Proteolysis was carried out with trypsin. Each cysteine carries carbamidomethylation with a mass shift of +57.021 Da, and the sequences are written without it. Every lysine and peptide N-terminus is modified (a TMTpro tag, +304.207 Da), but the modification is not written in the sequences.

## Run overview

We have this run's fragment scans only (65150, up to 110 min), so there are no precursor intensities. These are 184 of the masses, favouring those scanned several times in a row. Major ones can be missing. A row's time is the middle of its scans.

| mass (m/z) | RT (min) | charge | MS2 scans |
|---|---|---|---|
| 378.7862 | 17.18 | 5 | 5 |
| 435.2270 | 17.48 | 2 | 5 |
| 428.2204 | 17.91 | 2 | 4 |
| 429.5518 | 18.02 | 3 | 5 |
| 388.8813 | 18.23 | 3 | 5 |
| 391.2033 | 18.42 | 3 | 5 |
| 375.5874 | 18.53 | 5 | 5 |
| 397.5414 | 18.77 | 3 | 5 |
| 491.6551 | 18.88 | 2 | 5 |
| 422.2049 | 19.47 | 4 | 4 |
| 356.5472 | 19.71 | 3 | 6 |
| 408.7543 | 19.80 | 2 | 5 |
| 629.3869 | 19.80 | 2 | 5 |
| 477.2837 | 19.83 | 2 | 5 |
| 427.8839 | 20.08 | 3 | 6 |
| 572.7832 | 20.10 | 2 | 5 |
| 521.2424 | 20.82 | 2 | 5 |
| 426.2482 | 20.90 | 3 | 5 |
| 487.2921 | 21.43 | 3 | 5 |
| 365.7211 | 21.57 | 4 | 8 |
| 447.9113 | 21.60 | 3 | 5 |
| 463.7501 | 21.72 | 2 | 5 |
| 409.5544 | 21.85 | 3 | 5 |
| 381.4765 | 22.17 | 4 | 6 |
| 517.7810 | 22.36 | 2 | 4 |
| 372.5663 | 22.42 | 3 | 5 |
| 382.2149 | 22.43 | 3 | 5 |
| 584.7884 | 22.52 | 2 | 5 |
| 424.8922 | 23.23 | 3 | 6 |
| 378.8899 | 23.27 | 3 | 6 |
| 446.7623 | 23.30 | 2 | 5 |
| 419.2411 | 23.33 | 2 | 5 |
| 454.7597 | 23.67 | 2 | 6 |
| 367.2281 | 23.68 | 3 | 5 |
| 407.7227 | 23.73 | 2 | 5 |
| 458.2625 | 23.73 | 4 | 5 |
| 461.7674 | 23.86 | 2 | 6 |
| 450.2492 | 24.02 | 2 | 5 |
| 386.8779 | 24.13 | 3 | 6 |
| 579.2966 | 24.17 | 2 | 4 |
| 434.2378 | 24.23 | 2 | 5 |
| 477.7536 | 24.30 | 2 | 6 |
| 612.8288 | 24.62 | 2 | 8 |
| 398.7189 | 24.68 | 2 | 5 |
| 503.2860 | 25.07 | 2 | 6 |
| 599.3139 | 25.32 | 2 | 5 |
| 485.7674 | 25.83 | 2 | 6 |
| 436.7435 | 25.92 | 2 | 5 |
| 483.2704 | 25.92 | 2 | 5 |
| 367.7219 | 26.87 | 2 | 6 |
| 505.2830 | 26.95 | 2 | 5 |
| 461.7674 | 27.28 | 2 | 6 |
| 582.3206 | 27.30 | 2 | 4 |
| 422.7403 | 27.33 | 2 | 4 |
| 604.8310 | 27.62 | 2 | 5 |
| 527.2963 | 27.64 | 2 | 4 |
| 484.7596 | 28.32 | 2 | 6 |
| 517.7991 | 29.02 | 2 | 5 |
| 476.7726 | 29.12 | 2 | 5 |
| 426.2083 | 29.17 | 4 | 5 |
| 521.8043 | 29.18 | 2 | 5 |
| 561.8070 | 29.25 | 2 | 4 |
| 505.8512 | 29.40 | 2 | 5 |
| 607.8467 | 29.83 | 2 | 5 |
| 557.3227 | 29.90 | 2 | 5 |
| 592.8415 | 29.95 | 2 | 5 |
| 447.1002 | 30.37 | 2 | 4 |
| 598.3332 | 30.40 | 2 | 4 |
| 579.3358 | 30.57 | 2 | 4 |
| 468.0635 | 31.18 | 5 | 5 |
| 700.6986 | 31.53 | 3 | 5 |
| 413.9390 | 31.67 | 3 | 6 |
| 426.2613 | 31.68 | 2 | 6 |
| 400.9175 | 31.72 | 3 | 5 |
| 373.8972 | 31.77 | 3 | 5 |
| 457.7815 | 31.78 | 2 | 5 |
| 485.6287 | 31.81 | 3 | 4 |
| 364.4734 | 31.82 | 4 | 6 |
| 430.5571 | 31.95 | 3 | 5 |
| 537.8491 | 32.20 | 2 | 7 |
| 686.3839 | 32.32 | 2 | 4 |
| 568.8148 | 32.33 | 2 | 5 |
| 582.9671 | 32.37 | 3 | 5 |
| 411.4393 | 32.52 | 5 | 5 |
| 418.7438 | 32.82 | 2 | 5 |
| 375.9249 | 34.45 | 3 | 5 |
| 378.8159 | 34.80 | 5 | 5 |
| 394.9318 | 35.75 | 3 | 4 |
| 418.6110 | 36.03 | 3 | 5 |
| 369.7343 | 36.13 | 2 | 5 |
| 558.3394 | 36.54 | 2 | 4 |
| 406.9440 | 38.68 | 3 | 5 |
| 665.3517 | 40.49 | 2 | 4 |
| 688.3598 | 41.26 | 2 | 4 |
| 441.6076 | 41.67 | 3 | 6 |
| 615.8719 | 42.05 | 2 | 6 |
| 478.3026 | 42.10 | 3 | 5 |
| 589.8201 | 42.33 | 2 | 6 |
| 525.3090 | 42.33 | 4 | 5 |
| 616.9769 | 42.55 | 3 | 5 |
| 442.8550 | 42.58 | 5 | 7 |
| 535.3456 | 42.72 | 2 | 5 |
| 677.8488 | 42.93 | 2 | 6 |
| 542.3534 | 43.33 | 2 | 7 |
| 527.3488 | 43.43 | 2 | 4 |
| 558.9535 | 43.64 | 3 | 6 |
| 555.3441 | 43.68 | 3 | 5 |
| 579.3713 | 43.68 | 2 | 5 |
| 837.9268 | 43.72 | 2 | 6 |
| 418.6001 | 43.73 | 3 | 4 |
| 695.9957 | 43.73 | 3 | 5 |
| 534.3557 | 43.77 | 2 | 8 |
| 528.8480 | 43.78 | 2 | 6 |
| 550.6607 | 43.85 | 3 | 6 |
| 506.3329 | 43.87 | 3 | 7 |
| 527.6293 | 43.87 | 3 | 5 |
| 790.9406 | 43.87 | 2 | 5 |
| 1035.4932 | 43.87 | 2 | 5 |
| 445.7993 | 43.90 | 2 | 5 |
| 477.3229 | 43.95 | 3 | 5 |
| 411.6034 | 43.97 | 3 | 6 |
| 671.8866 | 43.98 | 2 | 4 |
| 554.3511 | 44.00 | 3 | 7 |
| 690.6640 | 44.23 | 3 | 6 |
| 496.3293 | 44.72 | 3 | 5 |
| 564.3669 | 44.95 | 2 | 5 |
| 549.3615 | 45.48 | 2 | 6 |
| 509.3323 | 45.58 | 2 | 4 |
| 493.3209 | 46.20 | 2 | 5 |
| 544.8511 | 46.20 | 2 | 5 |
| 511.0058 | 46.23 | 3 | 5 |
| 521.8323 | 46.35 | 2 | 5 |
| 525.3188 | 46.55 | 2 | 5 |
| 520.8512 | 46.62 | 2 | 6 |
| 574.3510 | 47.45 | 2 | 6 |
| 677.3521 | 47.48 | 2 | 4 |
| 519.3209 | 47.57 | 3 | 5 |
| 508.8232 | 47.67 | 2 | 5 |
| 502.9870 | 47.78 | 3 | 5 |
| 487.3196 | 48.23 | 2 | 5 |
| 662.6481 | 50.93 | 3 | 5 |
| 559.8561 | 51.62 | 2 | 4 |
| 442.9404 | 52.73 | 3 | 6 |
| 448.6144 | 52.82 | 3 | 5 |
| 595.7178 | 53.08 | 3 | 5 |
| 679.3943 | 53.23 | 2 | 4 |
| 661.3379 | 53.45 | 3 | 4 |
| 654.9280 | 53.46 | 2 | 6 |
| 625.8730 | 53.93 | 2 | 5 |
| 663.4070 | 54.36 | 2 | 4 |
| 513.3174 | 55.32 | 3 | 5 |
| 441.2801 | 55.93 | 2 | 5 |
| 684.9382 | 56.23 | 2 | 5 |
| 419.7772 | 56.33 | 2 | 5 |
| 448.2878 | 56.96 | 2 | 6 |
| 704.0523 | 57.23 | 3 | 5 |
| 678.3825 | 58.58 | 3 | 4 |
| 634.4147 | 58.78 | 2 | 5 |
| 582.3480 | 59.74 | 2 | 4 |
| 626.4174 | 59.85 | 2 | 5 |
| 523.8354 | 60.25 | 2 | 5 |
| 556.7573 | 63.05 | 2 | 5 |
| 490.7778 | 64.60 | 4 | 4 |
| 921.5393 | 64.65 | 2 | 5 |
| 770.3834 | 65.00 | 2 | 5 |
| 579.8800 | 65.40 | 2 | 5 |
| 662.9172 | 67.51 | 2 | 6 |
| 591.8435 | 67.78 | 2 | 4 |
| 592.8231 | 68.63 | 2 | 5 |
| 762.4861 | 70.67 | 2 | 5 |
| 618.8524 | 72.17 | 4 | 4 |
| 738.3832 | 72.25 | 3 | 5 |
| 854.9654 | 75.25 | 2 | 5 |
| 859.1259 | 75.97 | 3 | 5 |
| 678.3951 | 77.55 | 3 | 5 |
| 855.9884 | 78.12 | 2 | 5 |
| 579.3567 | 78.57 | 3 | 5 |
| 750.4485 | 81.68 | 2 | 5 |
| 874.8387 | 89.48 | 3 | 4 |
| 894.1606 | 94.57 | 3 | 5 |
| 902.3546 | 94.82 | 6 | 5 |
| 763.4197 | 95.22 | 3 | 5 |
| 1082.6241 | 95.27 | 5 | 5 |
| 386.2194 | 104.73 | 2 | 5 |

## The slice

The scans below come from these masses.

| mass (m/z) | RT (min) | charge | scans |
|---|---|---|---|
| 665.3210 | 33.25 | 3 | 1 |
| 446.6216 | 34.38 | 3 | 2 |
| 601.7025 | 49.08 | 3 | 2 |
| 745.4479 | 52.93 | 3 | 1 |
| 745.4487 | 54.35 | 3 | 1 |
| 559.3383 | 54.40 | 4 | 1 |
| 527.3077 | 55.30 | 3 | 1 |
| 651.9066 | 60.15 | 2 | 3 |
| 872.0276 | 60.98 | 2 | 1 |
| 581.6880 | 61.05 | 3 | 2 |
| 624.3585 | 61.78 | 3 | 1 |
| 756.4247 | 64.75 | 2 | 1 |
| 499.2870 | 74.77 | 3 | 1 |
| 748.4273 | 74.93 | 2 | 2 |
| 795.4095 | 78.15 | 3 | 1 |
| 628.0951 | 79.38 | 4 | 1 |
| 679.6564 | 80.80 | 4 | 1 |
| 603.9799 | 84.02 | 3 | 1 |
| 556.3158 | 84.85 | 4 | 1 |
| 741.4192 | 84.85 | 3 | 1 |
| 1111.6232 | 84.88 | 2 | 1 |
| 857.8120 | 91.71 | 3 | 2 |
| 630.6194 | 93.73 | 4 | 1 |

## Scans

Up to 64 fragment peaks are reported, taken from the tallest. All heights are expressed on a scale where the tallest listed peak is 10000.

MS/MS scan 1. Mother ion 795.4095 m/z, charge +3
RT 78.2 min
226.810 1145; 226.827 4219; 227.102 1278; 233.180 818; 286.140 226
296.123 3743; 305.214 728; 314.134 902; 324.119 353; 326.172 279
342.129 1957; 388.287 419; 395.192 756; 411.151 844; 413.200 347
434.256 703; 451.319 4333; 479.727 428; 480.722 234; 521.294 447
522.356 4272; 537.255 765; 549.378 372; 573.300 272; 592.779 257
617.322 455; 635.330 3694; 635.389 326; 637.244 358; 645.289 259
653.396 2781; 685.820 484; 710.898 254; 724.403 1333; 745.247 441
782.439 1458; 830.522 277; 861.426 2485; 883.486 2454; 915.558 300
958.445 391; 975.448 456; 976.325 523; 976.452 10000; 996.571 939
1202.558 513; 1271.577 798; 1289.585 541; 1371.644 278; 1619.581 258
Call: Q(+0.98)SNPEDPESVLTEMAK
Estimated confidence: secure
Matched peaks:
451.319	y1+
522.356	y2+
653.396	y3+
782.439	y4+
883.486	y5+
996.571	y6+
434.256	b1+
635.330	b3+
861.426	b5+
976.452	b6+
1202.558	b8+
1289.585	b9+
635.389	y3-H2O+
617.322	b3-H2O+
958.445	b6-H2O+
1271.577	b9-H2O+
227.102	PE internal
296.123	PES-H2O internal
314.134	PES internal
324.119	PED-H2O internal
342.129	PED internal
413.200	PESV internal
305.214	intact tag

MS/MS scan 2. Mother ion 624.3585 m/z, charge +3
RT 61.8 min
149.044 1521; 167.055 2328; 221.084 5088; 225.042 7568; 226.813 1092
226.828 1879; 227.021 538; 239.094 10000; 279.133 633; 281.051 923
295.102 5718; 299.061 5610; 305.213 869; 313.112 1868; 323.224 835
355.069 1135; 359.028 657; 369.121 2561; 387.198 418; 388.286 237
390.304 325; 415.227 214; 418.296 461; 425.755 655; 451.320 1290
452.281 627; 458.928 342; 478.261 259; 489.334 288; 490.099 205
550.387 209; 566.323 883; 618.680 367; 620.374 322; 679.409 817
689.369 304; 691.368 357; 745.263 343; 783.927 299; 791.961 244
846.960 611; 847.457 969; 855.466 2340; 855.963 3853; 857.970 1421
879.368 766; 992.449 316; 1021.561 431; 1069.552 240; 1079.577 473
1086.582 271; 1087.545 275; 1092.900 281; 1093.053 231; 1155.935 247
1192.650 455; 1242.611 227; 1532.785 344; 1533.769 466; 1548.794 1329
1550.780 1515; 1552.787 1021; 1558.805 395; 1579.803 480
Call: FNIINDKENR
Estimated confidence: probable
Matched peaks:
425.755	y4++
1079.577	y6+
1192.650	y7+
452.281	b1+
566.323	b2+
679.409	b3+
1021.561	b6+
791.961	b8++
618.680	parent-NH3+++
305.213	intact tag

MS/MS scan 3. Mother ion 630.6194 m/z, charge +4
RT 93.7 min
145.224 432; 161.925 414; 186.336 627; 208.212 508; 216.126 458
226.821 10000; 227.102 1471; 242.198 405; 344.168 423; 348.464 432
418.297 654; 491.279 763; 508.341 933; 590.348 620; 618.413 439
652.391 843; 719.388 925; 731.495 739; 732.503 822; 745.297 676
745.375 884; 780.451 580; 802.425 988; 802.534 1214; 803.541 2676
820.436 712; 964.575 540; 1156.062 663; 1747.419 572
Call: DAVETLEGPLLILAGAGSGK
Estimated confidence: probable
Matched peaks:
508.341	y2+
652.391	y4+
780.451	y6+
964.575	y8+
491.279	b2+
590.348	b3+
719.388	b4+
820.436	b5+
802.425	b5-H2O+

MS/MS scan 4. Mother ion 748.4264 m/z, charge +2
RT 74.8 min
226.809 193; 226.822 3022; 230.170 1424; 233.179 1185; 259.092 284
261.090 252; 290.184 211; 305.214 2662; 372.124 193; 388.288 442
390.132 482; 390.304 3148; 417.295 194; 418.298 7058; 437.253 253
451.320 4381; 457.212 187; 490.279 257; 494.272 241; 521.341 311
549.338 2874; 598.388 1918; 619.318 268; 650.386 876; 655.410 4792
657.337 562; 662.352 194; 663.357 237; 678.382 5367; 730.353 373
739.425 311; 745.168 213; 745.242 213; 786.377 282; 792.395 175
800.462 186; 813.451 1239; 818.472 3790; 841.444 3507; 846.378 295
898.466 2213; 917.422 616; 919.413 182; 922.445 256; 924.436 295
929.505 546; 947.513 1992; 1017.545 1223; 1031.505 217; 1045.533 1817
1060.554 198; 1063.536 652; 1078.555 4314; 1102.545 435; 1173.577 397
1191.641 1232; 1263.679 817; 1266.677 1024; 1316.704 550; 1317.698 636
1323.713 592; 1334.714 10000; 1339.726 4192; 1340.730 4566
Call: IMEYGFK
Estimated confidence: secure
Matched peaks:
451.320	y1+
598.388	y2+
655.410	y3+
818.472	y4+
947.513	y5+
1078.555	y6+
418.298	b1+
549.338	b2+
678.382	b3+
841.444	b4+
898.466	b5+
1045.533	b6+
800.462	y4-H2O+
929.505	y5-H2O+
1060.554	y6-H2O+
390.304	a1+
521.341	a2+
650.386	a3+
813.451	a4+
1017.545	a6+
739.425	parent-H2O++
261.090	ME internal
305.214	intact tag

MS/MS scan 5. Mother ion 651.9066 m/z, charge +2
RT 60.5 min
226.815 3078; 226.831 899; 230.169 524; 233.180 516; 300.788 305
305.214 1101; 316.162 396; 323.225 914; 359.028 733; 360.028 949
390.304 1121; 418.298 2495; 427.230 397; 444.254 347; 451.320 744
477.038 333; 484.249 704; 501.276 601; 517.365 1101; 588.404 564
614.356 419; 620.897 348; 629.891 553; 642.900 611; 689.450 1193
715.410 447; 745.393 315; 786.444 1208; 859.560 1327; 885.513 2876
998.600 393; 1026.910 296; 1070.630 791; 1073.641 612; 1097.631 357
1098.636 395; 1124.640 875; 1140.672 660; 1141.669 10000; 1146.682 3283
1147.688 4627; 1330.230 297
Call: IVATIGPATR
Estimated confidence: secure
Matched peaks:
444.254	y4+
501.276	y5+
614.356	y6+
715.410	y7+
786.444	y8+
885.513	y9+
418.298	b1+
517.365	b2+
588.404	b3+
689.450	b4+
859.560	b6+
427.230	y4-NH3+
484.249	y5-NH3+
390.304	a1+
642.900	parent-H2O++
305.214	intact tag

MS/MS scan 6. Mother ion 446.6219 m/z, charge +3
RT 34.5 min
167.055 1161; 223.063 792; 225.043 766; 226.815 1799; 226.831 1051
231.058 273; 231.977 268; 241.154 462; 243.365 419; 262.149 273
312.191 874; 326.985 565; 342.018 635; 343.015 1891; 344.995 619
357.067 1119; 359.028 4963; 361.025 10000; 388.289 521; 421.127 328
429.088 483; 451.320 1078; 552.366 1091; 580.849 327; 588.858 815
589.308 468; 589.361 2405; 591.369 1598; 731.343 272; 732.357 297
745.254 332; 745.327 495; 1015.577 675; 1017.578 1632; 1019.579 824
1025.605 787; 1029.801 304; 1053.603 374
Call: unidentified

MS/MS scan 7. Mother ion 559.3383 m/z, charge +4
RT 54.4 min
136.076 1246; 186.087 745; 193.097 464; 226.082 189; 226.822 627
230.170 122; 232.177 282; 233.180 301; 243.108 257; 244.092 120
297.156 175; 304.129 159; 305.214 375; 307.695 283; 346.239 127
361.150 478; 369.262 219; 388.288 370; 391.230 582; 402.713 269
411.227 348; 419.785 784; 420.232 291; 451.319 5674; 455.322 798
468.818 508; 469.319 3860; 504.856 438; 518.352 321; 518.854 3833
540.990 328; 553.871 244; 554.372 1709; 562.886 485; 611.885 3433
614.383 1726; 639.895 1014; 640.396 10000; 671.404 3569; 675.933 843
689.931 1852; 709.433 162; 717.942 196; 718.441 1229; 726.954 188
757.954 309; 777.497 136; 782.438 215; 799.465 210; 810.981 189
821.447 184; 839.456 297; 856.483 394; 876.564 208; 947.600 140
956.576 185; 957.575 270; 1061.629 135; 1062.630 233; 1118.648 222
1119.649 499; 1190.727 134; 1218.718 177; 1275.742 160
Call: KTVVADGVGQGYK
Estimated confidence: secure
Matched peaks:
451.319	y1+
614.383	y2+
307.695	y2++
671.404	y3+
799.465	y4+
856.483	y5+
369.262	b1++
419.785	b2++
469.319	b3++
518.854	b4++
554.372	b5++
611.885	b6++
640.396	b7++
689.931	b8++
718.441	b9++
810.981	b11++
782.438	y4-NH3+
839.456	y5-NH3+
420.232	y5-NH3++
709.433	b9-H2O++
186.087	GQ internal
243.108	GQG internal
244.092	ADG internal
136.076	Imm-Y
305.214	intact tag

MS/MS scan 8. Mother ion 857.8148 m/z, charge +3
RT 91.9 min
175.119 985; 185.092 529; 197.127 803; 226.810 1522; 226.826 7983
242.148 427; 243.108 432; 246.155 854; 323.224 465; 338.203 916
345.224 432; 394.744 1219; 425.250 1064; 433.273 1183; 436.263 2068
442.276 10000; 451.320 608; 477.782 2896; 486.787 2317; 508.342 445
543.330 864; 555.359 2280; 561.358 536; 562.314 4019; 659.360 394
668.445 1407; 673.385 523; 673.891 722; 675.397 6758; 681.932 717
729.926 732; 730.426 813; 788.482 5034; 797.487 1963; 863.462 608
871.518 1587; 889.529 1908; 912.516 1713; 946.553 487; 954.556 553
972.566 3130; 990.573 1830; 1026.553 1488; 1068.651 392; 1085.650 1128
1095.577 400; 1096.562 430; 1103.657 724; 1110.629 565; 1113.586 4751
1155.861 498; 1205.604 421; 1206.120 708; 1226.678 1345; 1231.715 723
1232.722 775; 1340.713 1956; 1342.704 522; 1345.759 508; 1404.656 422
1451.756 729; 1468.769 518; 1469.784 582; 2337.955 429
Call: QELLTTLQNLSNDELLPVAR
Estimated confidence: secure
Matched peaks:
175.119	y1+
246.155	y2+
345.224	y3+
442.276	y4+
555.359	y5+
668.445	y6+
797.487	y7+
912.516	y8+
1026.553	y9+
1113.586	y10+
1226.678	y11+
1340.713	y12+
1468.769	y13+
433.273	b1+
562.314	b2+
675.397	b3+
788.482	b4+
889.529	b5+
990.573	b6+
1103.657	b7+
1231.715	b8+
1345.759	b9+
425.250	y4-NH3+
1095.577	y10-H2O+
1096.562	y10-NH3+
1451.756	y13-NH3+
871.518	b5-H2O+
972.566	b6-H2O+
1085.650	b7-H2O+
197.127	PV internal
242.148	LQ internal
243.108	QN internal
1232.722	b8+ isotope
1469.784	y13+ isotope

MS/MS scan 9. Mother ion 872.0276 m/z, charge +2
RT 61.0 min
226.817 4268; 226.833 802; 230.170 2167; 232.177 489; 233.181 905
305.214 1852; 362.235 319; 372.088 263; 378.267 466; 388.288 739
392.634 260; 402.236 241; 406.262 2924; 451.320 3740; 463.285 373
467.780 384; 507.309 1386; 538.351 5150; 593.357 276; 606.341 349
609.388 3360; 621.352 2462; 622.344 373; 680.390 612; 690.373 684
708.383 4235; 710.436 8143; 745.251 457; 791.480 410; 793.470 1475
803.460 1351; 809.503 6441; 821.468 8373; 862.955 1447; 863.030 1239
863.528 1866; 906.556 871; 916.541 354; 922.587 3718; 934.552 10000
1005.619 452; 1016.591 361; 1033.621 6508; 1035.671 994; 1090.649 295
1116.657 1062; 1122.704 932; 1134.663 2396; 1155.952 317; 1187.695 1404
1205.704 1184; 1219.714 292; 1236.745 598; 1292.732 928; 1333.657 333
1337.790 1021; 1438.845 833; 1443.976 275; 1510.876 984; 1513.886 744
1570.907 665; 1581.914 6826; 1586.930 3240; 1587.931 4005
Call: TTNSLIVTASK
Estimated confidence: secure
Matched peaks:
451.320	y1+
538.351	y2+
609.388	y3+
710.436	y4+
809.503	y5+
922.587	y6+
1035.671	y7+
1122.704	y8+
1236.745	y9+
1337.790	y10+
406.262	b1+
507.309	b2+
621.352	b3+
708.383	b4+
821.468	b5+
934.552	b6+
1033.621	b7+
1134.663	b8+
1205.704	b9+
1292.732	b10+
1219.714	y9-NH3+
690.373	b4-H2O+
803.460	b5-H2O+
916.541	b6-H2O+
1016.591	b7-NH3+
1116.657	b8-H2O+
1187.695	b9-H2O+
378.267	a1+
593.357	a3+
680.390	a4+
793.470	a5+
906.556	a6+
1005.619	a7+
863.030	parent-H2O++
305.214	intact tag
863.528	parent-H2O++ isotope

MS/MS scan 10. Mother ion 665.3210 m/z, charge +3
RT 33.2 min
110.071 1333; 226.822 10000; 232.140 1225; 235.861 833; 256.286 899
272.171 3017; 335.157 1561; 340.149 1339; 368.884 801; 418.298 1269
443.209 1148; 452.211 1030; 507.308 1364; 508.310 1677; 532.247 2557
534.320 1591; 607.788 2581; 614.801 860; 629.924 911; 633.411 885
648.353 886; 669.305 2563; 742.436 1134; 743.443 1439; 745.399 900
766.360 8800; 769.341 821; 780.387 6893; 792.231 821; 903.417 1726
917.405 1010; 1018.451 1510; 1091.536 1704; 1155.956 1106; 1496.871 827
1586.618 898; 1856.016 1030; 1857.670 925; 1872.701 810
Call: GTAMN(+0.98)PVDHPHGGGEGR
Estimated confidence: probable
Matched peaks:
232.140	y2+
532.247	y6+
669.305	y7+
335.157	y7++
766.360	y8+
903.417	y9+
452.211	y9++
1018.451	y10+
607.788	y12++
534.320	b3+
780.387	b5+
1091.536	b8+
614.801	b9++
443.209	y9-H2O++
110.071	Imm-H

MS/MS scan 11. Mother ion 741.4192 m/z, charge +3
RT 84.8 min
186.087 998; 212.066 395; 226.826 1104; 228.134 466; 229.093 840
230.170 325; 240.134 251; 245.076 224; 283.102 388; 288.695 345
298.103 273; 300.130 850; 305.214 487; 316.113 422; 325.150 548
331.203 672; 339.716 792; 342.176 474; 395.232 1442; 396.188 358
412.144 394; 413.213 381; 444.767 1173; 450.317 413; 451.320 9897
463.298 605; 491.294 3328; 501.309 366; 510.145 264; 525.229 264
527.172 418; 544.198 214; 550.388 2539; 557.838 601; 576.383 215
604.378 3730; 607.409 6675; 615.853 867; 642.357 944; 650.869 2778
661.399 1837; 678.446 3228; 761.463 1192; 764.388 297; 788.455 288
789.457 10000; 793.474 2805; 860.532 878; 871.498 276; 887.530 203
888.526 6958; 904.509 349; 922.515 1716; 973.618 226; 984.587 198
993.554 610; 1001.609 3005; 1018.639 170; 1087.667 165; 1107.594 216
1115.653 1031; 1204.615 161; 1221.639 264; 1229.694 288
Call: WIGQVLNNAEDAGVK
Estimated confidence: secure
Matched peaks:
451.320	y1+
550.388	y2+
607.409	y3+
678.446	y4+
793.474	y5+
922.515	y6+
993.554	y7+
1107.594	y8+
1221.639	y9+
491.294	b1+
604.378	b2+
661.399	b3+
789.457	b4+
888.526	b5+
1001.609	b6+
1115.653	b7+
1229.694	b8+
904.509	y6-H2O+
1204.615	y9-NH3+
871.498	b5-NH3+
984.587	b6-NH3+
463.298	a1+
576.383	a2+
761.463	a4+
860.532	a5+
973.618	a6+
186.087	GQ internal
228.134	QV internal
229.093	NN internal
245.076	ED internal
298.103	AED-H2O internal
300.130	NNA internal
316.113	AED internal
342.176	LNN internal
413.213	LNNA internal
305.214	intact tag

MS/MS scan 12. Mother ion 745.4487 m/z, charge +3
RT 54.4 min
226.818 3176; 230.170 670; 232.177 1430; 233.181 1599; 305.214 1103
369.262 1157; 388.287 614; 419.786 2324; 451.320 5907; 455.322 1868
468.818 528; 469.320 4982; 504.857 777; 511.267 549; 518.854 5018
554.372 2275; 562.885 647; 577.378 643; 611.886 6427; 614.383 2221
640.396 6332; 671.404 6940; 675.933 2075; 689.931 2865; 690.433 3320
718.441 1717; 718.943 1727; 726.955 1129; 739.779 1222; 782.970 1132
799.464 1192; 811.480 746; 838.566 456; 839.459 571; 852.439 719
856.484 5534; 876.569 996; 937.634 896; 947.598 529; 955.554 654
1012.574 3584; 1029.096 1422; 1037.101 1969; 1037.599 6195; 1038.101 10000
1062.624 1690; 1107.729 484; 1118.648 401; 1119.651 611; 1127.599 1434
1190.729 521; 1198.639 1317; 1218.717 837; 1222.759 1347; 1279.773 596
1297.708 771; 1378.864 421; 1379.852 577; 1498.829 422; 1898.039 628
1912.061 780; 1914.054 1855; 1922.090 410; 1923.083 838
Same neutral mass as scan 7, at another charge and at about the same time. Shared peaks include scan 7's b7++, b8++, b9++, y1+, y2+, y3+, y4+ and y5+.
Call: KTVVADGVGQGYK
Estimated confidence: secure
Matched peaks:
451.320	y1+
614.383	y2+
671.404	y3+
799.464	y4+
856.484	y5+
955.554	y6+
1012.574	y7+
1127.599	y8+
1198.639	y9+
1297.708	y10+
369.262	b1++
838.566	b2+
419.786	b2++
937.634	b3+
469.320	b3++
518.854	b4++
1107.729	b5+
554.372	b5++
1222.759	b6+
611.886	b6++
640.396	b7++
1378.864	b8+
689.931	b8++
718.441	b9++
839.459	y5-NH3+
739.779	parent-NH3+++
305.214	intact tag
690.433	b8++ isotope
718.943	b9++ isotope

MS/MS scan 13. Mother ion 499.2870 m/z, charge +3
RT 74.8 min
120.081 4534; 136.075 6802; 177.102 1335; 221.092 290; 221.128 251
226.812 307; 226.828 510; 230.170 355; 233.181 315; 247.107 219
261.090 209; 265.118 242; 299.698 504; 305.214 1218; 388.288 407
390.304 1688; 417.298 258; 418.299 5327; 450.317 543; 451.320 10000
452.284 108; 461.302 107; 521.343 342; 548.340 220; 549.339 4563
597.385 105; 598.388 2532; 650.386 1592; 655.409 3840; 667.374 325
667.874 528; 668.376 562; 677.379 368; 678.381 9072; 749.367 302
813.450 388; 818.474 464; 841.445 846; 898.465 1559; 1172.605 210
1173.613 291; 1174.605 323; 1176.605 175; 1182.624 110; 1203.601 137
The same neutral mass as scan 4, at another charge and at about the same time. Shared peaks include scan 4's b2+, b3+, b4+, b5+, y1+, y2+, y3+ and y4+.
Call: IMEYGFK
Estimated confidence: secure
Matched peaks:
451.320	y1+
598.388	y2+
299.698	y2++
655.409	y3+
818.474	y4+
418.299	b1+
549.339	b2+
678.381	b3+
841.445	b4+
898.465	b5+
390.304	a1+
521.343	a2+
650.386	a3+
813.450	a4+
221.092	YG internal
261.090	ME internal
120.081	Imm-F
136.075	Imm-Y
305.214	intact tag

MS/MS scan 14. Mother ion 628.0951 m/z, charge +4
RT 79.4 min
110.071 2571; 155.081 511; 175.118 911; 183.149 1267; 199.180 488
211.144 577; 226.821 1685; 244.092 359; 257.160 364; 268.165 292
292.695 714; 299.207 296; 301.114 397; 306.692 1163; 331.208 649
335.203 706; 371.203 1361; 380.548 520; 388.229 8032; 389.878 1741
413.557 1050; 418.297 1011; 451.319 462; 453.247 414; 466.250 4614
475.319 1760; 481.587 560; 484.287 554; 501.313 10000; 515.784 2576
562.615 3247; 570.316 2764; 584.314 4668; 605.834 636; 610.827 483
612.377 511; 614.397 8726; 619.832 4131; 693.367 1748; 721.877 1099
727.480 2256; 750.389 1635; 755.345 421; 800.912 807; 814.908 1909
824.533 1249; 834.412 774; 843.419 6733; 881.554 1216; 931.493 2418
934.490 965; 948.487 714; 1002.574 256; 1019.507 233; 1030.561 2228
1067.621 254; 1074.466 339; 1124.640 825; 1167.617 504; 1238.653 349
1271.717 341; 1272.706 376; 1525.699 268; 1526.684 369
Call: IGHGFDVHAFGGEGPIIIGGVR
Estimated confidence: secure
Matched peaks:
175.118	y1+
331.208	y3+
388.229	y4+
501.313	y5+
614.397	y6+
727.480	y7+
824.533	y8+
881.554	y9+
1067.621	y11+
1124.640	y12+
1271.717	y13+
418.297	b1+
475.319	b2+
612.377	b3+
306.692	b3++
335.203	b4++
931.493	b6+
466.250	b6++
1030.561	b7+
515.784	b7++
1167.617	b8+
584.314	b8++
389.878	b8+++
1238.653	b9+
619.832	b9++
413.557	b9+++
693.367	b10++
721.877	b11++
481.587	b11+++
750.389	b12++
814.908	b13++
843.419	b14++
562.615	b14+++
948.487	b16++
257.160	y2-NH3+
371.203	y4-NH3+
484.287	y5-NH3+
610.827	b9-H2O++
834.412	b14-H2O++
155.081	GP internal
183.149	PI-CO internal
211.144	PI internal
244.092	GGE internal
268.165	GPI internal
301.114	GGEG internal
110.071	Imm-H

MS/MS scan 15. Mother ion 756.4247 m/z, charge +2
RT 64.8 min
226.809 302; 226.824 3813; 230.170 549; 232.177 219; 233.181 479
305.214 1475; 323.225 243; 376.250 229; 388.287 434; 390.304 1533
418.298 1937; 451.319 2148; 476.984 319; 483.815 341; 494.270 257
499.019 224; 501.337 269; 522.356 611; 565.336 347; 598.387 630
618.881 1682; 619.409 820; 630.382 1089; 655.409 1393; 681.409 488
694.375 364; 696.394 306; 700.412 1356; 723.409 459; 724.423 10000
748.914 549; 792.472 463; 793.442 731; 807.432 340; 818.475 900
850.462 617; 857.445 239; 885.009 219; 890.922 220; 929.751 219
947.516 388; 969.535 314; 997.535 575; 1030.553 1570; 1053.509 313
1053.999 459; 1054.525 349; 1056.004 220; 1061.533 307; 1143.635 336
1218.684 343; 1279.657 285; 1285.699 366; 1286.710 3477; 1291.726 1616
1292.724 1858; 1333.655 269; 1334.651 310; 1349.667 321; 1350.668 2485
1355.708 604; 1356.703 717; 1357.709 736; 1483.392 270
Relative to scan 13, the neutral mass is about 16.00 Da heavier. Recurring here: scan 13's b1+, y1+, y2+, y3+ and y4+. Shifted by that mass: that scan's b2+ to 565.336, b3+ to 694.375, b4+ to 857.445.
Call: IM(+15.99)EYGFK
Estimated confidence: secure
Matched peaks:
451.319	y1+
598.387	y2+
655.409	y3+
818.475	y4+
947.516	y5+
418.298	b1+
565.336	b2+
694.375	b3+
857.445	b4+
1061.533	b6+
1030.553	y6-CH4SO+
501.337	b2-CH4SO+
630.382	b3-CH4SO+
793.442	b4-CH4SO+
850.462	b5-CH4SO+
997.535	b6-CH4SO+
390.304	a1+
724.423	parent-CH4SO++
305.214	intact tag

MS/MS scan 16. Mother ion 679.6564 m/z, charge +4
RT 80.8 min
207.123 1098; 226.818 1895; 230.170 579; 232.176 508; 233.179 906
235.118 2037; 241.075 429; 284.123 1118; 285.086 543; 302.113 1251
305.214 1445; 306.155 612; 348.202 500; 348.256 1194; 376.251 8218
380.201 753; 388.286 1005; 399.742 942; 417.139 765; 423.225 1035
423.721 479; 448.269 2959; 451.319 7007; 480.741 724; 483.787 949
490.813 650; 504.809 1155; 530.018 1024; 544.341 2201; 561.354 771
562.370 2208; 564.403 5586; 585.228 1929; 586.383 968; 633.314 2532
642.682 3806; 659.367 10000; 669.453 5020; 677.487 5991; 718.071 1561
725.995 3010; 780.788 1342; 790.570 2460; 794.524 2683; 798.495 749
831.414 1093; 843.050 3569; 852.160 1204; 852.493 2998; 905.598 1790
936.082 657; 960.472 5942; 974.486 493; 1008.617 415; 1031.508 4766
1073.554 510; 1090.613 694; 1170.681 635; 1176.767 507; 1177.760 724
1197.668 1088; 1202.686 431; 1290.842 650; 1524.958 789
Call: APADWDAPHIKDILIK
Estimated confidence: secure
Matched peaks:
451.319	y1+
564.403	y2+
677.487	y3+
790.570	y4+
905.598	y5+
669.453	y6++
725.995	y7++
794.524	y8++
530.018	y8+++
843.050	y9++
562.370	y9+++
936.082	y11++
1170.681	y15++
780.788	y15+++
376.251	b1+
544.341	b3+
659.367	b4+
960.472	b6+
1031.508	b7+
633.314	b9++
642.682	b12+++
718.071	b14+++
348.256	a1+
207.123	PH-CO internal
235.118	PH internal
284.123	PAD internal
302.113	DW internal
306.155	APH internal
348.202	PHI internal
417.139	DWD internal
585.228	PADWD internal
1008.617	PHIKDI internal
305.214	intact tag

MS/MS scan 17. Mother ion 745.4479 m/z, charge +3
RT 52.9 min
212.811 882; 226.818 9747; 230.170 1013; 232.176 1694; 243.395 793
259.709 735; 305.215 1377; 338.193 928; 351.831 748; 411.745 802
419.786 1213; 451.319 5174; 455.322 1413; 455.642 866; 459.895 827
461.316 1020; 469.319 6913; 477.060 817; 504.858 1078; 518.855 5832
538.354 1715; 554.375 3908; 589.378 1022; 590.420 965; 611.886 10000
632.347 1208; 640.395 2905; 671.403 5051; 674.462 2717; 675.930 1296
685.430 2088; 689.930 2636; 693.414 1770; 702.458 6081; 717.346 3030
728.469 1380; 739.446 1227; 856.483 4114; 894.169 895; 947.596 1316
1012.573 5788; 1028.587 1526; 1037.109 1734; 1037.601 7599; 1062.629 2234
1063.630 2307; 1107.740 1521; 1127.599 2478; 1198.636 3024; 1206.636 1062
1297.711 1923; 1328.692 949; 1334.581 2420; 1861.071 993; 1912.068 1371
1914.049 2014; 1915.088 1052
The same neutral mass as scan 7, at another charge. Shared peaks include that scan's b4++, b5++, b6++, b7++, b8++, y1+, y3+ and y5+.
Call: KTVVADGVGQGYK
Estimated confidence: secure
Matched peaks:
451.319	y1+
671.403	y3+
856.483	y5+
1012.573	y7+
1127.599	y8+
1198.636	y9+
1297.711	y10+
419.786	b2++
469.319	b3++
518.855	b4++
1107.740	b5+
554.375	b5++
611.886	b6++
640.395	b7++
689.930	b8++
739.446	parent-H2O+++
305.215	intact tag

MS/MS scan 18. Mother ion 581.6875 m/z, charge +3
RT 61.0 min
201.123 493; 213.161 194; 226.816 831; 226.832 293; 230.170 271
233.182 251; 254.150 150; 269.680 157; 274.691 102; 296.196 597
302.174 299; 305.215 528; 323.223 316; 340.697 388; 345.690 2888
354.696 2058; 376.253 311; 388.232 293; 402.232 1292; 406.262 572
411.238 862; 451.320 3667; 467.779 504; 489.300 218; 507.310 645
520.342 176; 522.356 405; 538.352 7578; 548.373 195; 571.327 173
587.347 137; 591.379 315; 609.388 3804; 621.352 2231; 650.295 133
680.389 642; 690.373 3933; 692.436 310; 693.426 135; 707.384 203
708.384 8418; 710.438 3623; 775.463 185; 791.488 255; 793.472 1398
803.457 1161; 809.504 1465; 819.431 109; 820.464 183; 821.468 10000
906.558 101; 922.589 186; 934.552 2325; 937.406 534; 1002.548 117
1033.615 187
The same neutral mass as scan 9, at another charge and at about the same time. Shared peaks include that scan's b6+, b7+, y1+, y2+, y3+, y4+, y5+ and y6+.
Call: TTNSLIVTASK
Estimated confidence: secure
Matched peaks:
451.320	y1+
538.352	y2+
269.680	y2++
609.388	y3+
710.438	y4+
809.504	y5+
922.589	y6+
406.262	b1+
507.310	b2+
621.352	b3+
708.384	b4+
821.468	b5+
934.552	b6+
1033.615	b7+
520.342	y2-H2O+
591.379	y3-H2O+
296.196	y3-H2O++
791.488	y5-H2O+
489.300	b2-H2O+
690.373	b4-H2O+
803.457	b5-H2O+
680.389	a4+
793.472	a5+
906.558	a6+
201.123	SL internal
213.161	IV internal
305.215	intact tag

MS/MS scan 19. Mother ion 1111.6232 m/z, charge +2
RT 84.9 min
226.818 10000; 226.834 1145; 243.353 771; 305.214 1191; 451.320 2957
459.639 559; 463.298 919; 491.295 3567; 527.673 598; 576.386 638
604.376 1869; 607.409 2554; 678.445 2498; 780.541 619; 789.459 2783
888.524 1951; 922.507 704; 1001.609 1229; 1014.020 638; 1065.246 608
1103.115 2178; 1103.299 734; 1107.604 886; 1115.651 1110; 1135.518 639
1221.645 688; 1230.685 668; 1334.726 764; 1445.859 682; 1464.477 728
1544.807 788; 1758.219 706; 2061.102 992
The same neutral mass as scan 11, in a different charge state and at about the same time. Shared peaks include scan 11's b6+, b7+, y1+, y3+, y4+, y6+, y8+ and y9+.
Call: WIGQVLNNAEDAGVK
Estimated confidence: secure
Matched peaks:
451.320	y1+
607.409	y3+
678.445	y4+
922.507	y6+
1107.604	y8+
1221.645	y9+
1334.726	y10+
491.295	b1+
604.376	b2+
789.459	b4+
888.524	b5+
1001.609	b6+
1115.651	b7+
1544.807	b11+
463.298	a1+
576.386	a2+
1103.115	parent-NH3++
305.214	intact tag

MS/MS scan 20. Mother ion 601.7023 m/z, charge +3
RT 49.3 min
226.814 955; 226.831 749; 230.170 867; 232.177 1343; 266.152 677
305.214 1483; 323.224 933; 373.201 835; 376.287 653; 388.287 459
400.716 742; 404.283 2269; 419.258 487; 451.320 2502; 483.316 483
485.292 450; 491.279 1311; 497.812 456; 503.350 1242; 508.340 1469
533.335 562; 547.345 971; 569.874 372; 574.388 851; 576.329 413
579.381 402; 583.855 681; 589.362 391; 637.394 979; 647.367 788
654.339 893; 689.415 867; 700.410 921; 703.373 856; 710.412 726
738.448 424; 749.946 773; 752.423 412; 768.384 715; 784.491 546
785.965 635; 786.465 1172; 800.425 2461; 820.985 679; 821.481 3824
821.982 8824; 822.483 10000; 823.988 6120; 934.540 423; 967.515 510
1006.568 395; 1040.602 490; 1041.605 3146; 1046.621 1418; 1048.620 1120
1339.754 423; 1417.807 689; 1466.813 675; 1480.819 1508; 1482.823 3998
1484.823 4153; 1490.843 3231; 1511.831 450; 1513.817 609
Call: KQ(+0.98)QATWK
Estimated confidence: outside chance
Competing matches: KQQ(+0.98)ATWK - outside chance
The peaks do not settle the modification site.
Matched peaks, assuming the first:
451.320	y1+
637.394	y2+
738.448	y3+
497.812	b3++
533.335	b4++
583.855	b5++
1048.620	b4-NH3+
305.214	intact tag

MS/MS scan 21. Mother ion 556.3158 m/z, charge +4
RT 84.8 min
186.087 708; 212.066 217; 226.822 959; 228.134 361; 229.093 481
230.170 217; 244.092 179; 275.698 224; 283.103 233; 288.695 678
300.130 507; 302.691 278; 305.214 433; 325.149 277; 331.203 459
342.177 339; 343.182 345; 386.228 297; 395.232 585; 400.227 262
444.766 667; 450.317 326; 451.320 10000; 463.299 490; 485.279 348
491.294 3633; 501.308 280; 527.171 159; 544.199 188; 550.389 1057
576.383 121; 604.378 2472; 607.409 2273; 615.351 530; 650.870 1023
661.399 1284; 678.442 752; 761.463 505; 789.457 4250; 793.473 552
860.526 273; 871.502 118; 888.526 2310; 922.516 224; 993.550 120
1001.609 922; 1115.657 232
Same neutral mass as scan 11, at another charge and at about the same time. Shared peaks include that scan's b7+, y1+, y2+, y3+, y4+, y5+, y6+ and y7+.
Call: WIGQVLNNAEDAGVK
Estimated confidence: secure
Matched peaks:
451.320	y1+
550.389	y2+
275.698	y2++
607.409	y3+
678.442	y4+
793.473	y5+
922.516	y6+
993.550	y7+
491.294	b1+
604.378	b2+
661.399	b3+
789.457	b4+
888.526	b5+
1001.609	b6+
1115.657	b7+
871.502	b5-NH3+
463.299	a1+
576.383	a2+
761.463	a4+
860.526	a5+
186.087	GQ internal
228.134	QV internal
229.093	NN internal
244.092	DAG internal
300.130	NNA internal
342.177	LNN internal
305.214	intact tag

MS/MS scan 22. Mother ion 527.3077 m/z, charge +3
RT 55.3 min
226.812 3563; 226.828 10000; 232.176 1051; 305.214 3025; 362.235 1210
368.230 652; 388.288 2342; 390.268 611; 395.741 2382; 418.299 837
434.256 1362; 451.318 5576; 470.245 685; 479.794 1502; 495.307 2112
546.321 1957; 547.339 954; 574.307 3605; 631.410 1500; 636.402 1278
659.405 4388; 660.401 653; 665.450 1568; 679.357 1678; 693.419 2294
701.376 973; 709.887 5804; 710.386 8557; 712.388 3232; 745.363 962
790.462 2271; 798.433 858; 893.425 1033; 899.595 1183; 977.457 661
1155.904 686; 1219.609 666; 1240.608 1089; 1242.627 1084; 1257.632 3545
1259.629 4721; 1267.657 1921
Call: GPSIMPGGQK
Estimated confidence: secure
Matched peaks:
451.318	y1+
636.402	y3+
693.419	y4+
790.462	y5+
395.741	y5++
362.235	b1+
546.321	b3+
659.405	b4+
631.410	a4+
305.214	intact tag

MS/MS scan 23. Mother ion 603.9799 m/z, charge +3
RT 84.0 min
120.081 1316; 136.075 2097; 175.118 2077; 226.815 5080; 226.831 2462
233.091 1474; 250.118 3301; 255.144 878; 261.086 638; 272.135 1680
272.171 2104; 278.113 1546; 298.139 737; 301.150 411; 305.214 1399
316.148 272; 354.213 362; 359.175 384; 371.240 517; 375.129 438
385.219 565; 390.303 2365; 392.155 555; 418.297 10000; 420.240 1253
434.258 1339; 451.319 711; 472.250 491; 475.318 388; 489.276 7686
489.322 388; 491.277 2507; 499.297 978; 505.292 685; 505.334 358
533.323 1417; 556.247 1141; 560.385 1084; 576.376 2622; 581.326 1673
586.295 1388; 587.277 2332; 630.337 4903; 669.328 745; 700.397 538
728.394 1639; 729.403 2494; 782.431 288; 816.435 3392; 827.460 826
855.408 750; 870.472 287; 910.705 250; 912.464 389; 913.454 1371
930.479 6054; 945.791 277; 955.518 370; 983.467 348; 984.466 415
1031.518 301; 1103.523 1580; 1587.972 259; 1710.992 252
Call: EFFVQWLHEDR
Estimated confidence: probable
Matched peaks:
175.118	y1+
556.247	y4+
669.328	y5+
855.408	y6+
983.467	y7+
434.258	b1+
581.326	b2+
728.394	b3+
827.460	b4+
955.518	b5+
272.135	y2-H2O+
700.397	a3+
120.081	Imm-F
305.214	intact tag
984.466	y7+ isotope

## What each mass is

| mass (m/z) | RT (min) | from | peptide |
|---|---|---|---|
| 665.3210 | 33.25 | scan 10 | GTAMN(+0.98)PVDHPHGGGEGR |
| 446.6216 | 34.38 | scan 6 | unlabelled |
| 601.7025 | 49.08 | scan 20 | KQ(+0.98)QATWK (only a guess) |
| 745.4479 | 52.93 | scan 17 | KTVVADGVGQGYK |
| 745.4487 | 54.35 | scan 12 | KTVVADGVGQGYK |
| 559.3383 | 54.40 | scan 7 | KTVVADGVGQGYK |
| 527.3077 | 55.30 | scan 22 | GPSIMPGGQK |
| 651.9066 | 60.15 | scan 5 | IVATIGPATR |
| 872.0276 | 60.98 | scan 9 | TTNSLIVTASK |
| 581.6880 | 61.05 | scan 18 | TTNSLIVTASK |
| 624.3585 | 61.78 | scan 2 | FNIINDKENR |
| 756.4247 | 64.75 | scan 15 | IM(+15.99)EYGFK |
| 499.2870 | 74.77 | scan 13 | IMEYGFK |
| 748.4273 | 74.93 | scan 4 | IMEYGFK |
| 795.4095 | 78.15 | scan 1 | Q(+0.98)SNPEDPESVLTEMAK |
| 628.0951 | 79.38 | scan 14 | IGHGFDVHAFGGEGPIIIGGVR |
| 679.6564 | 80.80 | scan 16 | APADWDAPHIKDILIK |
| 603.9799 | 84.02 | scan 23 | EFFVQWLHEDR |
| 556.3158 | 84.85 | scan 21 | WIGQVLNNAEDAGVK |
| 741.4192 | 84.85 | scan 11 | WIGQVLNNAEDAGVK |
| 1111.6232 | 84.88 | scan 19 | WIGQVLNNAEDAGVK |
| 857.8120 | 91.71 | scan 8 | QELLTTLQNLSNDELLPVAR |
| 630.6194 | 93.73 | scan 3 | DAVETLEGPLLILAGAGSGK |